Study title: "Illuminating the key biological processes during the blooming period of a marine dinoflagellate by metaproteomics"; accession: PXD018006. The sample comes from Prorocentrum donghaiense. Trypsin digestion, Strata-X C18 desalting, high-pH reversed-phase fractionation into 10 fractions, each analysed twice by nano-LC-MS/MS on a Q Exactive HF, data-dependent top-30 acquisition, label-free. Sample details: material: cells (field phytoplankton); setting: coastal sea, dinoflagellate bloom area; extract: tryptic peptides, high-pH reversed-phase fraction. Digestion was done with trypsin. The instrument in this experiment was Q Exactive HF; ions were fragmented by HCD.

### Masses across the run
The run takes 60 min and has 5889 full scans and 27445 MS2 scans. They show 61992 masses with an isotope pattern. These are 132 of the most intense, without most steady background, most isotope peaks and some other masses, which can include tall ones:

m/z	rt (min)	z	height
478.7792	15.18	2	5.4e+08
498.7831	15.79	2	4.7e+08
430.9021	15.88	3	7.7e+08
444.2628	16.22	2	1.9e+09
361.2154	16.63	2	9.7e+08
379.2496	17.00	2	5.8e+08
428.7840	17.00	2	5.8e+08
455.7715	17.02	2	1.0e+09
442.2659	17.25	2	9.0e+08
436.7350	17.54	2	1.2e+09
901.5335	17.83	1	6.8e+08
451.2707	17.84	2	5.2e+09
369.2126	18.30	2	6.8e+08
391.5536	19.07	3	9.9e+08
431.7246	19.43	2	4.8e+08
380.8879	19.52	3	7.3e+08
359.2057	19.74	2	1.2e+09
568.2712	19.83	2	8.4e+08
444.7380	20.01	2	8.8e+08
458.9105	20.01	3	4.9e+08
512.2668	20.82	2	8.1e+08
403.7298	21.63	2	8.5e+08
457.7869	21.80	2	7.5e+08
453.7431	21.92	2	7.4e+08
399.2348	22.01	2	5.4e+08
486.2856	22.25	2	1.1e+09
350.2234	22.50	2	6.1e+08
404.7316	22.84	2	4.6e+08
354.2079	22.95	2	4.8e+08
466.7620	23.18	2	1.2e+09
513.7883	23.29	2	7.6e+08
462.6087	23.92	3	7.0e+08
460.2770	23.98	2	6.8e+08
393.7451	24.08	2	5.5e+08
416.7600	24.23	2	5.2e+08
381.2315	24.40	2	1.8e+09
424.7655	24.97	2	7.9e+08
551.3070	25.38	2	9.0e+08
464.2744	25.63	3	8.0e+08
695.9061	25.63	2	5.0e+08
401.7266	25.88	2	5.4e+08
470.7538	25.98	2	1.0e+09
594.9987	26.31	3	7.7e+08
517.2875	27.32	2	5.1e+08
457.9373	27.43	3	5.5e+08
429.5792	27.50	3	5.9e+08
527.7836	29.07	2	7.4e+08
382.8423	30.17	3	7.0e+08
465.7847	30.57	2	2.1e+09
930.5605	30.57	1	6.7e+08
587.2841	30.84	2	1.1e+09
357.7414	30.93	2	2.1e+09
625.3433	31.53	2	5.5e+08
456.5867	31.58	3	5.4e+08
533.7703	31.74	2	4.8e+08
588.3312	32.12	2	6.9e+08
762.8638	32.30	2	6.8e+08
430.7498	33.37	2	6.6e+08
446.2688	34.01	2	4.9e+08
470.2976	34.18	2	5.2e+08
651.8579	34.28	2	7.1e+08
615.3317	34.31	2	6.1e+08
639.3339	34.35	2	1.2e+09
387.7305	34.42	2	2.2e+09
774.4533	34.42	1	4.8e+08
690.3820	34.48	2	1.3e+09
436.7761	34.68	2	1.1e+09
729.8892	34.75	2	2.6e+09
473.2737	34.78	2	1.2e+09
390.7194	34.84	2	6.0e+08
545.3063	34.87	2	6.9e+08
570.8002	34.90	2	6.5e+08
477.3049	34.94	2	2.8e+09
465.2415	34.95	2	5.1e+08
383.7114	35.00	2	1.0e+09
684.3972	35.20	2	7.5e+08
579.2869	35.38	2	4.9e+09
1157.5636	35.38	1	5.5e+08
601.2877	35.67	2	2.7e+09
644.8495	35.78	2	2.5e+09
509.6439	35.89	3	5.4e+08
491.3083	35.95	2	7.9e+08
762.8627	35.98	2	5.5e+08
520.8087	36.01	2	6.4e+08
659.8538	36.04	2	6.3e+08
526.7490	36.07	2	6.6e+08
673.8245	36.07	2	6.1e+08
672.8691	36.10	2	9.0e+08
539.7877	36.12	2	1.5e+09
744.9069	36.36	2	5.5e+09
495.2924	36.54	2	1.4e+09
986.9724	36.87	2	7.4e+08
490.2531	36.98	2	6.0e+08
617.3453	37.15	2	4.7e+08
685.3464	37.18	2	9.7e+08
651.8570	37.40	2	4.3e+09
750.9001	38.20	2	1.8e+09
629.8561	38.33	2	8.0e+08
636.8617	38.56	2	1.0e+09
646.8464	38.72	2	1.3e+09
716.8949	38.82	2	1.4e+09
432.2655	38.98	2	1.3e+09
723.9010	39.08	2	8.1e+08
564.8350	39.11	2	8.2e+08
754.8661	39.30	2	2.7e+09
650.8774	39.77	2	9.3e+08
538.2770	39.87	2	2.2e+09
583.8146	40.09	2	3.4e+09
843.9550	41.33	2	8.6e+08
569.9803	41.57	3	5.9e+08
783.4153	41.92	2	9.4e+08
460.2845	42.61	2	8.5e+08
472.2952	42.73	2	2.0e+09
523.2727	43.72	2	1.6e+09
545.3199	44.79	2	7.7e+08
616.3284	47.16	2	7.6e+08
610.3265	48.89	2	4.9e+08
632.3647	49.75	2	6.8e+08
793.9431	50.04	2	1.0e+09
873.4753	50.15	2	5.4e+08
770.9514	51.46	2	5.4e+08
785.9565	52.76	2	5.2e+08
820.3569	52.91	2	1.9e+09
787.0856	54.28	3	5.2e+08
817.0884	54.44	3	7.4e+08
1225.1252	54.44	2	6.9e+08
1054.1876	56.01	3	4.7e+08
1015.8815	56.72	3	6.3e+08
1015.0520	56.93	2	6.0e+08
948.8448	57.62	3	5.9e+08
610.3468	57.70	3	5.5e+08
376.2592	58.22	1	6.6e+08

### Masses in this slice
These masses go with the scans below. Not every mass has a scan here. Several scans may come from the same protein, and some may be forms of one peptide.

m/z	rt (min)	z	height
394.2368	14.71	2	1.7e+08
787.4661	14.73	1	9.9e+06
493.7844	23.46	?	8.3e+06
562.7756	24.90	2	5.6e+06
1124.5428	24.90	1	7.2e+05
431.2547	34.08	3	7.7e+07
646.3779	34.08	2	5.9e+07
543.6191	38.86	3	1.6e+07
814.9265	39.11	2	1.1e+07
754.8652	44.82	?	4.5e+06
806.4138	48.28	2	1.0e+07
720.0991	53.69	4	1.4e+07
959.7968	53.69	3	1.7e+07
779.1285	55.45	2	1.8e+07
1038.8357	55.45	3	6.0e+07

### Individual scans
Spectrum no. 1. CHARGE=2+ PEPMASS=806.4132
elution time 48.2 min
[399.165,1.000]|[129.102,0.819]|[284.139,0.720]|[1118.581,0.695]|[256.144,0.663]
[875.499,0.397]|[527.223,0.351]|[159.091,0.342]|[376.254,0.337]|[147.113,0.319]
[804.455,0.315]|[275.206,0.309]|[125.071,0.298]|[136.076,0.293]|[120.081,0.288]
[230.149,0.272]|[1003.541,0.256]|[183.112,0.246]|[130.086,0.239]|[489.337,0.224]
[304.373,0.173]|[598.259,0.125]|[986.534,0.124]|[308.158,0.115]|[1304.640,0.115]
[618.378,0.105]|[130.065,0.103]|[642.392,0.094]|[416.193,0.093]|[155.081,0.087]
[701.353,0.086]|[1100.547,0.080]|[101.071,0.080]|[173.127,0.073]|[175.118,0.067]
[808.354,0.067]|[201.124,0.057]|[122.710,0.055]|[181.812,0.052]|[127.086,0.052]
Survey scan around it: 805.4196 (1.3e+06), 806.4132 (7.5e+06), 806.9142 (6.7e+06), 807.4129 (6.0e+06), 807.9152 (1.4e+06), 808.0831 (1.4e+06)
Leading candidate: [Gln->pyro-Glu]-QVPWDQAWELTKK
ID confidence: very strong, 99%
Source protein: Alpha-1,4 glucan phosphorylase (PCOR1329_LOCUS20764, A0ABN9RHF7, Prorocentrum cordatum)
Explained peaks: 101.071 imm(Q); 129.102 y1-H2O; 130.086 y1-NH3; 147.113 y1; 159.091 imm(W); 183.112 a2; 230.149 internal-TK; 256.144 internal-PW-CO; 275.206 y2; 284.139 internal-PW; 308.158 b3; 376.254 y3; 399.165 internal-PWD; 489.337 y4; 527.223 internal-PWDQ; 598.259 internal-PWDQA; 618.378 y5; 701.353 y11 2+; 804.455 y6; 808.354 b7; 875.499 y7; 986.534 y8-NH3; 1003.541 y8; 1100.547 y9-H2O; 1118.581 y9; 1304.640 y10

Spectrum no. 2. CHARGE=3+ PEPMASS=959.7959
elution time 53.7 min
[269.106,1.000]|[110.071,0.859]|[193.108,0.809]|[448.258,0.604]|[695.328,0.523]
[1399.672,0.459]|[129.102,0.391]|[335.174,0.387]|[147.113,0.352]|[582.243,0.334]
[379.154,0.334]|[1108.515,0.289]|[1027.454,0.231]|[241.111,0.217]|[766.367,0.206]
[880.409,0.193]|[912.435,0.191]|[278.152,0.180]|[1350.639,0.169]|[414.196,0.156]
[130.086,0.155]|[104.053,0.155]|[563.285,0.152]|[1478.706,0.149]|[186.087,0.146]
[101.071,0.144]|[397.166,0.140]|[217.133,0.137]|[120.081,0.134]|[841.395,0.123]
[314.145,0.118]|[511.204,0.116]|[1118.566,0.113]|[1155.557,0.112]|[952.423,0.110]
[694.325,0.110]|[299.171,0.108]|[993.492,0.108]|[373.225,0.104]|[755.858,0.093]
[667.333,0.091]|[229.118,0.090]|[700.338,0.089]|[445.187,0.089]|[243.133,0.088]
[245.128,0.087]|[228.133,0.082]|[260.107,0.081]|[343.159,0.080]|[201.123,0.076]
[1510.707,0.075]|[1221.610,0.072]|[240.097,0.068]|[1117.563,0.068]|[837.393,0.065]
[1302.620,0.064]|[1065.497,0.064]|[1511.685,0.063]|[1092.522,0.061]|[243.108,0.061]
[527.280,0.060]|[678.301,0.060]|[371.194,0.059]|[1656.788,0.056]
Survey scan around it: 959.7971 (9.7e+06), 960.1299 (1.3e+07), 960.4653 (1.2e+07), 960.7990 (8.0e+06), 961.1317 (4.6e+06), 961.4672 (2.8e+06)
Leading candidate: HMQNAIANLDLEQPFKDAFMDLGMK
ID confidence: very strong, 99%
Source protein: Alpha-1,4 glucan phosphorylase (PCOR1329_LOCUS20764, A0ABN9RHF7, Prorocentrum cordatum)
Explained peaks: 101.071 imm(Q); 104.053 imm(M); 110.071 imm(H); 120.081 imm(F); 129.102 y1-H2O; 130.086 y1-NH3; 147.113 y1; 186.087 internal-NA; 201.123 internal-LD-CO; 217.133 internal-PF-CO; 228.133 internal-NL; 229.118 internal-LD; 241.111 a2; 243.108 internal-QN; 243.133 internal-LE; 245.128 internal-PF; 260.107 internal-MQ; 269.106 b2; 278.152 y2; 299.171 internal-NAI; 314.145 internal-QNA; 335.174 y3; 343.159 internal-NLD; 371.194 internal-LEQ; 373.225 internal-PFK; 379.154 b3-H2O; 397.166 b3; 414.196 internal-ANLD; 445.187 internal-MQNA; 448.258 y4; 511.204 b4; 563.285 y5; 582.243 b5; 667.333 a6; 678.301 b6-NH3; 694.325 y6; 695.328 b6; 700.338 y12 2+; 755.858 y13-NH3 2+; 766.367 b7; 841.395 y7; 880.409 b8; 912.435 y8; 993.492 b9; 1027.454 y9; 1092.522 b19 2+; 1108.515 b10; 1155.557 y10; 1221.610 b11; 1302.620 y11; 1350.639 b12; 1399.672 y12; 1478.706 b13; 1510.707 y13-NH3; 1656.788 y14

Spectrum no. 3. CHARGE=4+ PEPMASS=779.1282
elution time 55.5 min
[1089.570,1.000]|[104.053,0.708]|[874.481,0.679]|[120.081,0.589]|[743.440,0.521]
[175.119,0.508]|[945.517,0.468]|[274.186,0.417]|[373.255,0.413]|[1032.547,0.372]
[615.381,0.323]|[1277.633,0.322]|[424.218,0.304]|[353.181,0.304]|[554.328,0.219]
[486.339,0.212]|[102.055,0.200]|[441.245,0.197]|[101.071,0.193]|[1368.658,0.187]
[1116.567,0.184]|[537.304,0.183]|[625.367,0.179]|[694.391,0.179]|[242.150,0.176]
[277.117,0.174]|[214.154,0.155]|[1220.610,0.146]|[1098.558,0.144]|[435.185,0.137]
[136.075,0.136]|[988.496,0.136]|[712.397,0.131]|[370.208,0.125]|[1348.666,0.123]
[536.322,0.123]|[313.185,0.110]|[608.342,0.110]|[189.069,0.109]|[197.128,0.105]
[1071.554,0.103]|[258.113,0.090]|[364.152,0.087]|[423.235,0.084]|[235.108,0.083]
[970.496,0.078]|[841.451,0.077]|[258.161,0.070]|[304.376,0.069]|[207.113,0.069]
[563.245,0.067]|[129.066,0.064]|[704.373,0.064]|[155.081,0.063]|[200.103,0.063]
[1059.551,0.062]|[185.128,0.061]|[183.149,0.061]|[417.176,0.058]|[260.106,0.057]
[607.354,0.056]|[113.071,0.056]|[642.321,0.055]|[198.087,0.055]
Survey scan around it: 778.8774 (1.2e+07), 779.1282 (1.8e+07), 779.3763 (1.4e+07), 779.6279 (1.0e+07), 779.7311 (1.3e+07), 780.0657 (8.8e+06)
Leading candidate: WVGGEIVQAMAYDNPIPGFDTFNTNSLR with an M+1 precursor
ID confidence: very weak, 25%
Source protein: Alpha-1,4 glucan phosphorylase (PCOR1329_LOCUS20764, A0ABN9RHF7, Prorocentrum cordatum), if the peptide is right
Explained peaks: 101.071 imm(Q); 102.055 imm(E); 104.053 imm(M); 120.081 imm(F); 136.075 imm(Y); 175.119 y1; 258.161 a2; 642.321 b6; 704.373 y6; 1368.658 y12

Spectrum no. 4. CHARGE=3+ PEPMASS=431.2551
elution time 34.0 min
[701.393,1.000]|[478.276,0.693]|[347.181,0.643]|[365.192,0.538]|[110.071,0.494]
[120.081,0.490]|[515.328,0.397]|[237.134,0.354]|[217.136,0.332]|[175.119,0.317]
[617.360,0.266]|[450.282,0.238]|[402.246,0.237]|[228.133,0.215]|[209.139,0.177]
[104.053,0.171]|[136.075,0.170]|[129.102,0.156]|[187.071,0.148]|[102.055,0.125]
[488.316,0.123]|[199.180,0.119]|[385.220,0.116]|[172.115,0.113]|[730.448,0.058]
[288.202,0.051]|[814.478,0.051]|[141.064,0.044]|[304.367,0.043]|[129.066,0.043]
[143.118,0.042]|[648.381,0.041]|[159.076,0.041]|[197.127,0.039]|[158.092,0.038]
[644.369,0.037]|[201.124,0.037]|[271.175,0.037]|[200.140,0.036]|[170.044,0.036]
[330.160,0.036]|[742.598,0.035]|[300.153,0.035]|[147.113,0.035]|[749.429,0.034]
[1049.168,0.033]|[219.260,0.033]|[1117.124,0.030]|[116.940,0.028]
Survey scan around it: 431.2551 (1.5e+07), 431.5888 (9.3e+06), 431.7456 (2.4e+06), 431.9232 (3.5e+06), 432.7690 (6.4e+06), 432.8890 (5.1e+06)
Leading candidate: HVQLIGEINLR
ID confidence: weak, 60%
Other possibilities: HVQIIGEINLR (weak, 40%)
Leucine and isoleucine cannot be told apart here.
Source protein: Alpha-1,4 glucan phosphorylase (PCOR1329_LOCUS20764, A0ABN9RHF7, Prorocentrum cordatum)
Explained peaks for the first candidate: 102.055 imm(E); 110.071 imm(H); 158.092 y1-NH3; 159.076 internal-GE-CO; 175.119 y1; 187.071 internal-GE; 200.140 internal-VQ-CO; 209.139 a2; 228.133 internal-VQ; 237.134 b2; 271.175 y2-NH3; 288.202 y2; 300.153 internal-IGE; 347.181 b3-H2O; 365.192 b3; 385.220 y3-NH3; 402.246 y3; 450.282 a4; 478.276 b4; 515.328 y4; 644.369 y5; 648.381 b6; 701.393 y6; 814.478 y7

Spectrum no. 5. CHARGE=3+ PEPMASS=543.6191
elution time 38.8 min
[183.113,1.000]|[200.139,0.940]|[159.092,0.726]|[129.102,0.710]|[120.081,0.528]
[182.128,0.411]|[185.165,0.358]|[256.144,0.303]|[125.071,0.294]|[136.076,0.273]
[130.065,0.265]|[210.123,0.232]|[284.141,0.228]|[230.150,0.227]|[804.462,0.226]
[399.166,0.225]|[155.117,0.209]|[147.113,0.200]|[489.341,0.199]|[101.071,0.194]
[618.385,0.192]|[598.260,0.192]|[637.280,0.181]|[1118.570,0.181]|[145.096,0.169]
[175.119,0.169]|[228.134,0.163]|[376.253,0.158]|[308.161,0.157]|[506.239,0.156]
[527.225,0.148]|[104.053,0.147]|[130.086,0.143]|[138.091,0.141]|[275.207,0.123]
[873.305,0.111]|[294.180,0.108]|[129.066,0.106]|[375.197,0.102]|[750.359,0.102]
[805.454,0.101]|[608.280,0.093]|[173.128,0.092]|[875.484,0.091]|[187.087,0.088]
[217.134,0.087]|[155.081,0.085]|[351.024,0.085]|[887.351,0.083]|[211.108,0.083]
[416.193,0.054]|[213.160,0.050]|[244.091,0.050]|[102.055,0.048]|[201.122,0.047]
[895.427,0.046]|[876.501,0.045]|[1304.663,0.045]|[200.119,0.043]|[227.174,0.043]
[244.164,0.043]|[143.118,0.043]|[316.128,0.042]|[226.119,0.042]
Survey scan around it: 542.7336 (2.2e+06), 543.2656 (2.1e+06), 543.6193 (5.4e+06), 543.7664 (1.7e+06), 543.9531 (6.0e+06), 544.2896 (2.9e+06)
Compared with scan 1, the neutral mass is about 17.02 Da heavier. The peaks in common include scan 1's y2, y3, y4, y5, y6, y7, y9 and y10.
Leading candidate: QVPWDQAWELTKK
ID confidence: very strong, 99%
Source protein: Alpha-1,4 glucan phosphorylase (PCOR1329_LOCUS20764, A0ABN9RHF7, Prorocentrum cordatum)
Explained peaks: 101.071 a1; 102.055 imm(E); 129.102 y1-H2O; 130.086 y1-NH3; 147.113 y1; 159.092 imm(W); 200.139 a2; 210.123 b2-H2O; 211.108 b2-NH3; 228.134 b2; 275.207 y2; 308.161 b3-NH3; 376.253 y3; 399.166 internal-PWD; 489.341 y4; 527.225 internal-PWDQ; 598.260 internal-PWDQA; 608.280 b5-H2O; 618.385 y5; 804.462 y6; 875.484 y7; 1118.570 y9; 1304.663 y10

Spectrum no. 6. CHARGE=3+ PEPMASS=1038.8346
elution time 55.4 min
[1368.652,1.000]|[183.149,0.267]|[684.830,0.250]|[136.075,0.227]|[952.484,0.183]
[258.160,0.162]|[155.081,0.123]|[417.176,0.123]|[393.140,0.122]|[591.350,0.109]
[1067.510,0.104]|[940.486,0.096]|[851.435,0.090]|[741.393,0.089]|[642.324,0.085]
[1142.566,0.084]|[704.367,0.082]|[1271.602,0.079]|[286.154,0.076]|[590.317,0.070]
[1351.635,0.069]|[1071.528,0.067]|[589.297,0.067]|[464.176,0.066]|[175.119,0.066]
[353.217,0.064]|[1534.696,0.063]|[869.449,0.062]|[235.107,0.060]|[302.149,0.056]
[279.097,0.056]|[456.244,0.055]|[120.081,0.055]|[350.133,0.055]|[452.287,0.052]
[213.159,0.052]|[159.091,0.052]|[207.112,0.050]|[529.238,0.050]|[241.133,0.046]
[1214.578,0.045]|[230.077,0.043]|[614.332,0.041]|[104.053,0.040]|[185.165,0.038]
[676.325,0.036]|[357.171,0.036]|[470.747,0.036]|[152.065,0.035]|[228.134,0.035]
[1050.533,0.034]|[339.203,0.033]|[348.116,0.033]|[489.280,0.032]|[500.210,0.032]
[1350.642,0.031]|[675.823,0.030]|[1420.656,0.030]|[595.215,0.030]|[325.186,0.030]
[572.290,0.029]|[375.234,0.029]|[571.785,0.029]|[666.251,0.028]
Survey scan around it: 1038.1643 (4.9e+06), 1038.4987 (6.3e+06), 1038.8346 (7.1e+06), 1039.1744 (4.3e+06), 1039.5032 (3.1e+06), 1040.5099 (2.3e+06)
Leading candidate: WVGGEIVQAMAYDNPIPGFDTFNTNSLR with an M+2 precursor
ID confidence: very strong, 98%
Source protein: Alpha-1,4 glucan phosphorylase (PCOR1329_LOCUS20764, A0ABN9RHF7, Prorocentrum cordatum)
Explained peaks: 104.053 imm(M); 120.081 imm(F); 136.075 imm(Y); 155.081 internal-PG; 159.091 imm(W); 175.119 y1; 185.165 internal-IV-CO; 207.112 internal-AY-CO; 213.159 internal-IV; 228.134 internal-VQ; 230.077 internal-DN; 235.107 internal-AY; 258.160 a2; 279.097 internal-YD; 286.154 b2; 302.149 internal-PGF; 325.186 internal-NPI; 350.133 internal-AYD; 375.234 y3; 393.140 internal-YDN; 417.176 internal-PGFD; 464.176 internal-AYDN; 489.280 y4; 529.238 b5; 614.332 a6; 642.324 b6; 675.823 y12-H2O 2+; 676.325 y12-H2O 2+ 13C; 684.830 y12 2+; 704.367 y6; 741.393 b7; 851.435 y7; 869.449 b8; 940.486 b9; 952.484 y8; 1067.510 y9; 1071.528 b10; 1142.566 b11; 1214.578 y10; 1271.602 y11; 1350.642 y12-H2O; 1351.635 y12-NH3; 1368.652 y12; 1420.656 b13; 1534.696 b14

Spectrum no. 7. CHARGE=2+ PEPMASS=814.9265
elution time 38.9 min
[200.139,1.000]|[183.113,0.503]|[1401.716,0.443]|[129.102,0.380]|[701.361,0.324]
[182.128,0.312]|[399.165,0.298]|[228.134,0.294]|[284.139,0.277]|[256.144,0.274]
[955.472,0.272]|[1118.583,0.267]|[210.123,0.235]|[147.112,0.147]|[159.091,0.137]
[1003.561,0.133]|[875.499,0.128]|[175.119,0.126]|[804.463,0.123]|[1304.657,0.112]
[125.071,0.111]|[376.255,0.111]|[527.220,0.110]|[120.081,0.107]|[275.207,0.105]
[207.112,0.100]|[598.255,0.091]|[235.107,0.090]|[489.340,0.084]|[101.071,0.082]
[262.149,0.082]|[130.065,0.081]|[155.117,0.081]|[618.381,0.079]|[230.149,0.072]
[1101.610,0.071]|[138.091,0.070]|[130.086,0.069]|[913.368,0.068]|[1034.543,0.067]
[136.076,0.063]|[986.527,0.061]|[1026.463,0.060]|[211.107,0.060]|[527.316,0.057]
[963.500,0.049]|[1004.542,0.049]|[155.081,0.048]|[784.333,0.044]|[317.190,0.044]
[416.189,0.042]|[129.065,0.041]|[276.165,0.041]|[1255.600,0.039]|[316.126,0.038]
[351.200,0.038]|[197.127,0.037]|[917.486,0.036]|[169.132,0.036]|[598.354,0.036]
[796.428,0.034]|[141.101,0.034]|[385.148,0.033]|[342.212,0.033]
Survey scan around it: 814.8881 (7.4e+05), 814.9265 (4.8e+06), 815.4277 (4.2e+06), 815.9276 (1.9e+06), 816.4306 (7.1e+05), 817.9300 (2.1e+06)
Same neutral mass as scan 5, in a different charge state and at about the same time. Shared peaks include that scan's y2, y3, y4, y5, y6, y7, y9 and y10.
Leading candidate: QVPWDQAWELTKK
ID confidence: very strong, 99%
Source protein: Alpha-1,4 glucan phosphorylase (PCOR1329_LOCUS20764, A0ABN9RHF7, Prorocentrum cordatum)
Explained peaks: 101.071 a1; 129.102 y1-H2O; 130.086 y1-NH3; 147.112 y1; 159.091 imm(W); 169.132 internal-VP-CO; 197.127 internal-VP; 200.139 a2; 210.123 b2-H2O; 211.107 b2-NH3; 228.134 b2; 230.149 internal-TK; 256.144 internal-PW-CO; 275.207 y2; 284.139 internal-PW; 316.126 internal-WE; 376.255 y3; 399.165 internal-PWD; 489.340 y4; 527.220 internal-PWDQ; 618.381 y5; 701.361 y11 2+; 804.463 y6; 875.499 y7; 986.527 y8-NH3; 1003.561 y8; 1118.583 y9; 1304.657 y10; 1401.716 y11

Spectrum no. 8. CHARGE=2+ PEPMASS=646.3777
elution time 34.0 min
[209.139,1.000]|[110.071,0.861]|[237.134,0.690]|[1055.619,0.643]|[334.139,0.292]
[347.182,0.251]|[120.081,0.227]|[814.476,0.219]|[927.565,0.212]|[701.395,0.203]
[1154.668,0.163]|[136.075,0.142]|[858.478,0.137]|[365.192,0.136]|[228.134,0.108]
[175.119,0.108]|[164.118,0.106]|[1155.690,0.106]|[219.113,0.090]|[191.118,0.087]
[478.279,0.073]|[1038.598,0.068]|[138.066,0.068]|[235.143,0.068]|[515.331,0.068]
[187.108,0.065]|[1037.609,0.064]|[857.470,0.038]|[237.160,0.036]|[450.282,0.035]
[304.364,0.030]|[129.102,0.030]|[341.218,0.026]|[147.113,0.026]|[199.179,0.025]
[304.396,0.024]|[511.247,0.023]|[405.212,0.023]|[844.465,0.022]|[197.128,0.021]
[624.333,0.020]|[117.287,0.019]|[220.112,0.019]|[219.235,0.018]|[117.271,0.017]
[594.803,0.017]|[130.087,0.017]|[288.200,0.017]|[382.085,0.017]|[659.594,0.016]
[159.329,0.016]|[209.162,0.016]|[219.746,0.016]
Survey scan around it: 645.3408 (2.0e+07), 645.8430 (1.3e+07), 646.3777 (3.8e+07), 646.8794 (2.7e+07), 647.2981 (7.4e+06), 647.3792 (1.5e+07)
Leading candidate: HVQLIGEINLR
ID confidence: weak, 60%
Other possibilities: HVQIIGEINLR (weak, 40%)
Leucine and isoleucine cannot be told apart here.
Source protein: Alpha-1,4 glucan phosphorylase (PCOR1329_LOCUS20764, A0ABN9RHF7, Prorocentrum cordatum)
Explained peaks for the first candidate: 110.071 imm(H); 175.119 y1; 209.139 a2; 228.134 internal-VQ; 237.134 b2; 288.200 y2; 341.218 internal-VQL; 347.182 b3-H2O; 365.192 b3; 450.282 a4; 478.279 b4; 515.331 y4; 701.395 y6; 814.476 y7; 927.565 y8; 1037.609 y9-H2O; 1038.598 y9-NH3; 1055.619 y9; 1154.668 y10

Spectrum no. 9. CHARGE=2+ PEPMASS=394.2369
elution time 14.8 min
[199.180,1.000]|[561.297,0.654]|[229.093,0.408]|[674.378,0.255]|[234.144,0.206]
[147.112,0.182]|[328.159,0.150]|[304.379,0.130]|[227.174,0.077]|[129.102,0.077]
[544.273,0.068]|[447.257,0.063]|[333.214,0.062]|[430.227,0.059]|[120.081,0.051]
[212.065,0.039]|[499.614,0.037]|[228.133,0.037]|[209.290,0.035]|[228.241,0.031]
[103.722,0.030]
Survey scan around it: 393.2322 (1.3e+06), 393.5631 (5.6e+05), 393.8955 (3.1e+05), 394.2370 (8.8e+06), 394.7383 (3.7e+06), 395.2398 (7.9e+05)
Leading candidate: LINNVSK
ID confidence: very strong, 99%
Source protein: Alpha-1,4 glucan phosphorylase (PCOR1329_LOCUS20764, A0ABN9RHF7, Prorocentrum cordatum)
Explained peaks: 129.102 y1-H2O; 147.112 y1; 199.180 a2; 227.174 b2; 228.133 internal-IN; 229.093 internal-NN; 234.144 y2; 328.159 internal-NNV; 333.214 y3; 430.227 y4-NH3; 447.257 y4; 544.273 y5-NH3; 561.297 y5; 674.378 y6

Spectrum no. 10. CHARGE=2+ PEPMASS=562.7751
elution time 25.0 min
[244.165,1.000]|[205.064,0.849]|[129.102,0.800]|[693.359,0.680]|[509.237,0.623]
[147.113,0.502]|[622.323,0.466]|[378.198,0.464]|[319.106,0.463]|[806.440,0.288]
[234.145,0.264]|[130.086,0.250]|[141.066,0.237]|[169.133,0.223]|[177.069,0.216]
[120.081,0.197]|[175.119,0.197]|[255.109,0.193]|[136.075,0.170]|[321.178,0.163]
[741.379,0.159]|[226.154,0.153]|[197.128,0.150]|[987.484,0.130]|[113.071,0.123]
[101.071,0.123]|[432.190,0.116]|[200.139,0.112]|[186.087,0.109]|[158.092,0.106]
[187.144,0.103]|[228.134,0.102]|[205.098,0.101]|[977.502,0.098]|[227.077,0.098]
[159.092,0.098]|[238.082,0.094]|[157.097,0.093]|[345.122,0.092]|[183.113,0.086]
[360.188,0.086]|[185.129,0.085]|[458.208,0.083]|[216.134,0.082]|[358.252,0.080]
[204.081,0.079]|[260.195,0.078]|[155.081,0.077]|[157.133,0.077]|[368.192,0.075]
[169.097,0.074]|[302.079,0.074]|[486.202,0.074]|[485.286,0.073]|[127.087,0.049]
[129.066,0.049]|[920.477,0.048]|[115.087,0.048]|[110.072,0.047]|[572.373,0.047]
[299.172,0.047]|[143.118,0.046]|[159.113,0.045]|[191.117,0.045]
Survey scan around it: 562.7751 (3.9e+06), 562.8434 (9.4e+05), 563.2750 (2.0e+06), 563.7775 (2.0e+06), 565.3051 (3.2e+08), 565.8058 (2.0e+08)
Leading candidate: M[Oxidation]GNLAIMGSSK
ID confidence: very strong, 99%
Source protein: Alpha-1,4 glucan phosphorylase (PCOR1329_LOCUS20764, A0ABN9RHF7, Prorocentrum cordatum)
Explained peaks: 129.102 y1-H2O; 130.086 y1-NH3; 141.066 b2-CH4SO; 147.113 y1; 157.133 internal-LA-CO; 177.069 a2; 185.129 internal-LA; 200.139 internal-NL-CO; 205.064 b2; 216.134 y2-H2O; 228.134 internal-NL; 234.145 y2; 255.109 b3-CH4SO; 299.172 internal-NLA; 302.079 b3-NH3; 319.106 b3; 321.178 y3; 360.188 y4-H2O; 368.192 b4-CH4SO; 378.198 y4; 432.190 b4; 486.202 b5-NH3; 509.237 y5; 622.323 y6; 693.359 y7; 806.440 y8; 920.477 y9; 977.502 y10

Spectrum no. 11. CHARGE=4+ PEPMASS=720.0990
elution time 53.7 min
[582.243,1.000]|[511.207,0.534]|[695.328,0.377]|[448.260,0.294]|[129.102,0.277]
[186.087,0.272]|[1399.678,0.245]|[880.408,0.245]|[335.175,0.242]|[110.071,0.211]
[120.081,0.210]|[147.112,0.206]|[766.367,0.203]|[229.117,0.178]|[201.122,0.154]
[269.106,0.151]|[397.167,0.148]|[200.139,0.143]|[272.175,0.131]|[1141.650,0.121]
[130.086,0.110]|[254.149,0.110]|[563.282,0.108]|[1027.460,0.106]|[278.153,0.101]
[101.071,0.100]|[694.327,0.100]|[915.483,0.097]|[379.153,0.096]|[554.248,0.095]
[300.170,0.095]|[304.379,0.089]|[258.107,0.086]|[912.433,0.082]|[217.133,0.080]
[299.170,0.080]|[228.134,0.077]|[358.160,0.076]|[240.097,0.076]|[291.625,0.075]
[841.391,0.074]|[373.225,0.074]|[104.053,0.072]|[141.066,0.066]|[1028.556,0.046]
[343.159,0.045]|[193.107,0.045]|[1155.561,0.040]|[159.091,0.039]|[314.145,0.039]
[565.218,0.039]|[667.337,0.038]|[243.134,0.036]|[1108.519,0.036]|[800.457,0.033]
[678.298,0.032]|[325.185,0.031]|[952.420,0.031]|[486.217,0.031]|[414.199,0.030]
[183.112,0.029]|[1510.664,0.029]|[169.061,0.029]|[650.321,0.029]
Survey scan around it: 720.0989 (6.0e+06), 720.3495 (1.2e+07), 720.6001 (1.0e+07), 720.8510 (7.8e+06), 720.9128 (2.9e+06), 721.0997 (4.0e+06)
The same neutral mass as scan 2, in a different charge state and at about the same time. Shared peaks include that scan's y4, y5, y6, y7, y8, y9, y10 and y12.
Leading candidate: HMQNAIANLDLEQPFKDAFMDLGMK
ID confidence: very strong, 99%
Source protein: Alpha-1,4 glucan phosphorylase (PCOR1329_LOCUS20764, A0ABN9RHF7, Prorocentrum cordatum)
Explained peaks: 101.071 imm(Q); 104.053 imm(M); 110.071 imm(H); 120.081 imm(F); 129.102 y1-H2O; 130.086 y1-NH3; 147.112 y1; 186.087 internal-NA; 200.139 internal-NL-CO; 201.122 internal-LD-CO; 228.134 internal-NL; 229.117 internal-LD; 240.097 internal-EQ-H2O; 243.134 internal-LE; 258.107 internal-EQ; 269.106 b2; 278.153 y2; 291.625 b5 2+; 299.170 internal-NAI; 314.145 internal-QNA; 335.175 y3; 343.159 internal-NLD; 358.160 internal-DLE; 373.225 internal-PFK; 379.153 b3-H2O; 397.167 b3; 414.199 internal-ANLD; 448.260 y4; 486.217 internal-DLEQ; 511.207 b4; 554.248 a5; 563.282 y5; 565.218 b5-NH3; 582.243 b5; 667.337 a6; 678.298 b6-NH3; 694.327 y6; 695.328 b6; 766.367 b7; 841.391 y7; 880.408 b8; 912.433 y8; 1027.460 y9; 1108.519 b10; 1155.561 y10; 1399.678 y12

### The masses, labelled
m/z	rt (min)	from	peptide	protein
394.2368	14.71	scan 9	LINNVSK	Alpha-1,4 glucan phosphorylase (A0ABN9RHF7)
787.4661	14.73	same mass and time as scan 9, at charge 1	LINNVSK	Alpha-1,4 glucan phosphorylase (A0ABN9RHF7)
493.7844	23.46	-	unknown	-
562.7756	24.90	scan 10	M[Oxidation]GNLAIMGSSK	Alpha-1,4 glucan phosphorylase (A0ABN9RHF7)
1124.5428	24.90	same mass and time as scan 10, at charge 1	M[Oxidation]GNLAIMGSSK	Alpha-1,4 glucan phosphorylase (A0ABN9RHF7)
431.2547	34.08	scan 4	HVQLIGEINLR (I or L uncertain)	Alpha-1,4 glucan phosphorylase (A0ABN9RHF7)
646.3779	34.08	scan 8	HVQLIGEINLR (I or L uncertain)	Alpha-1,4 glucan phosphorylase (A0ABN9RHF7)
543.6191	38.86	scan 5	QVPWDQAWELTKK	Alpha-1,4 glucan phosphorylase (A0ABN9RHF7)
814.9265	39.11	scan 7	QVPWDQAWELTKK	Alpha-1,4 glucan phosphorylase (A0ABN9RHF7)
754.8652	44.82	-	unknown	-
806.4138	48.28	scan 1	[Gln->pyro-Glu]-QVPWDQAWELTKK	Alpha-1,4 glucan phosphorylase (A0ABN9RHF7)
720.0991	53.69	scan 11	HMQNAIANLDLEQPFKDAFMDLGMK	Alpha-1,4 glucan phosphorylase (A0ABN9RHF7)
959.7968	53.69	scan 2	HMQNAIANLDLEQPFKDAFMDLGMK	Alpha-1,4 glucan phosphorylase (A0ABN9RHF7)
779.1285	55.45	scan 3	WVGGEIVQAMAYDNPIPGFDTFNTNSLR with an M+1 precursor (only a guess)	Alpha-1,4 glucan phosphorylase (A0ABN9RHF7), if the peptide is right
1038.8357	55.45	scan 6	WVGGEIVQAMAYDNPIPGFDTFNTNSLR with an M+2 precursor	Alpha-1,4 glucan phosphorylase (A0ABN9RHF7)

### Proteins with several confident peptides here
- Scans 1, 2, 4, 5, 6, 7, 8, 9, 10 and 11: 6 peptides of Alpha-1,4 glucan phosphorylase (PCOR1329_LOCUS20764, A0ABN9RHF7, Prorocentrum cordatum). These scans cover residues 116-140, 242-269, 378-390, 419-429, 460-470 and 625-631 of its 854 residues. Scan 3 may belong here too.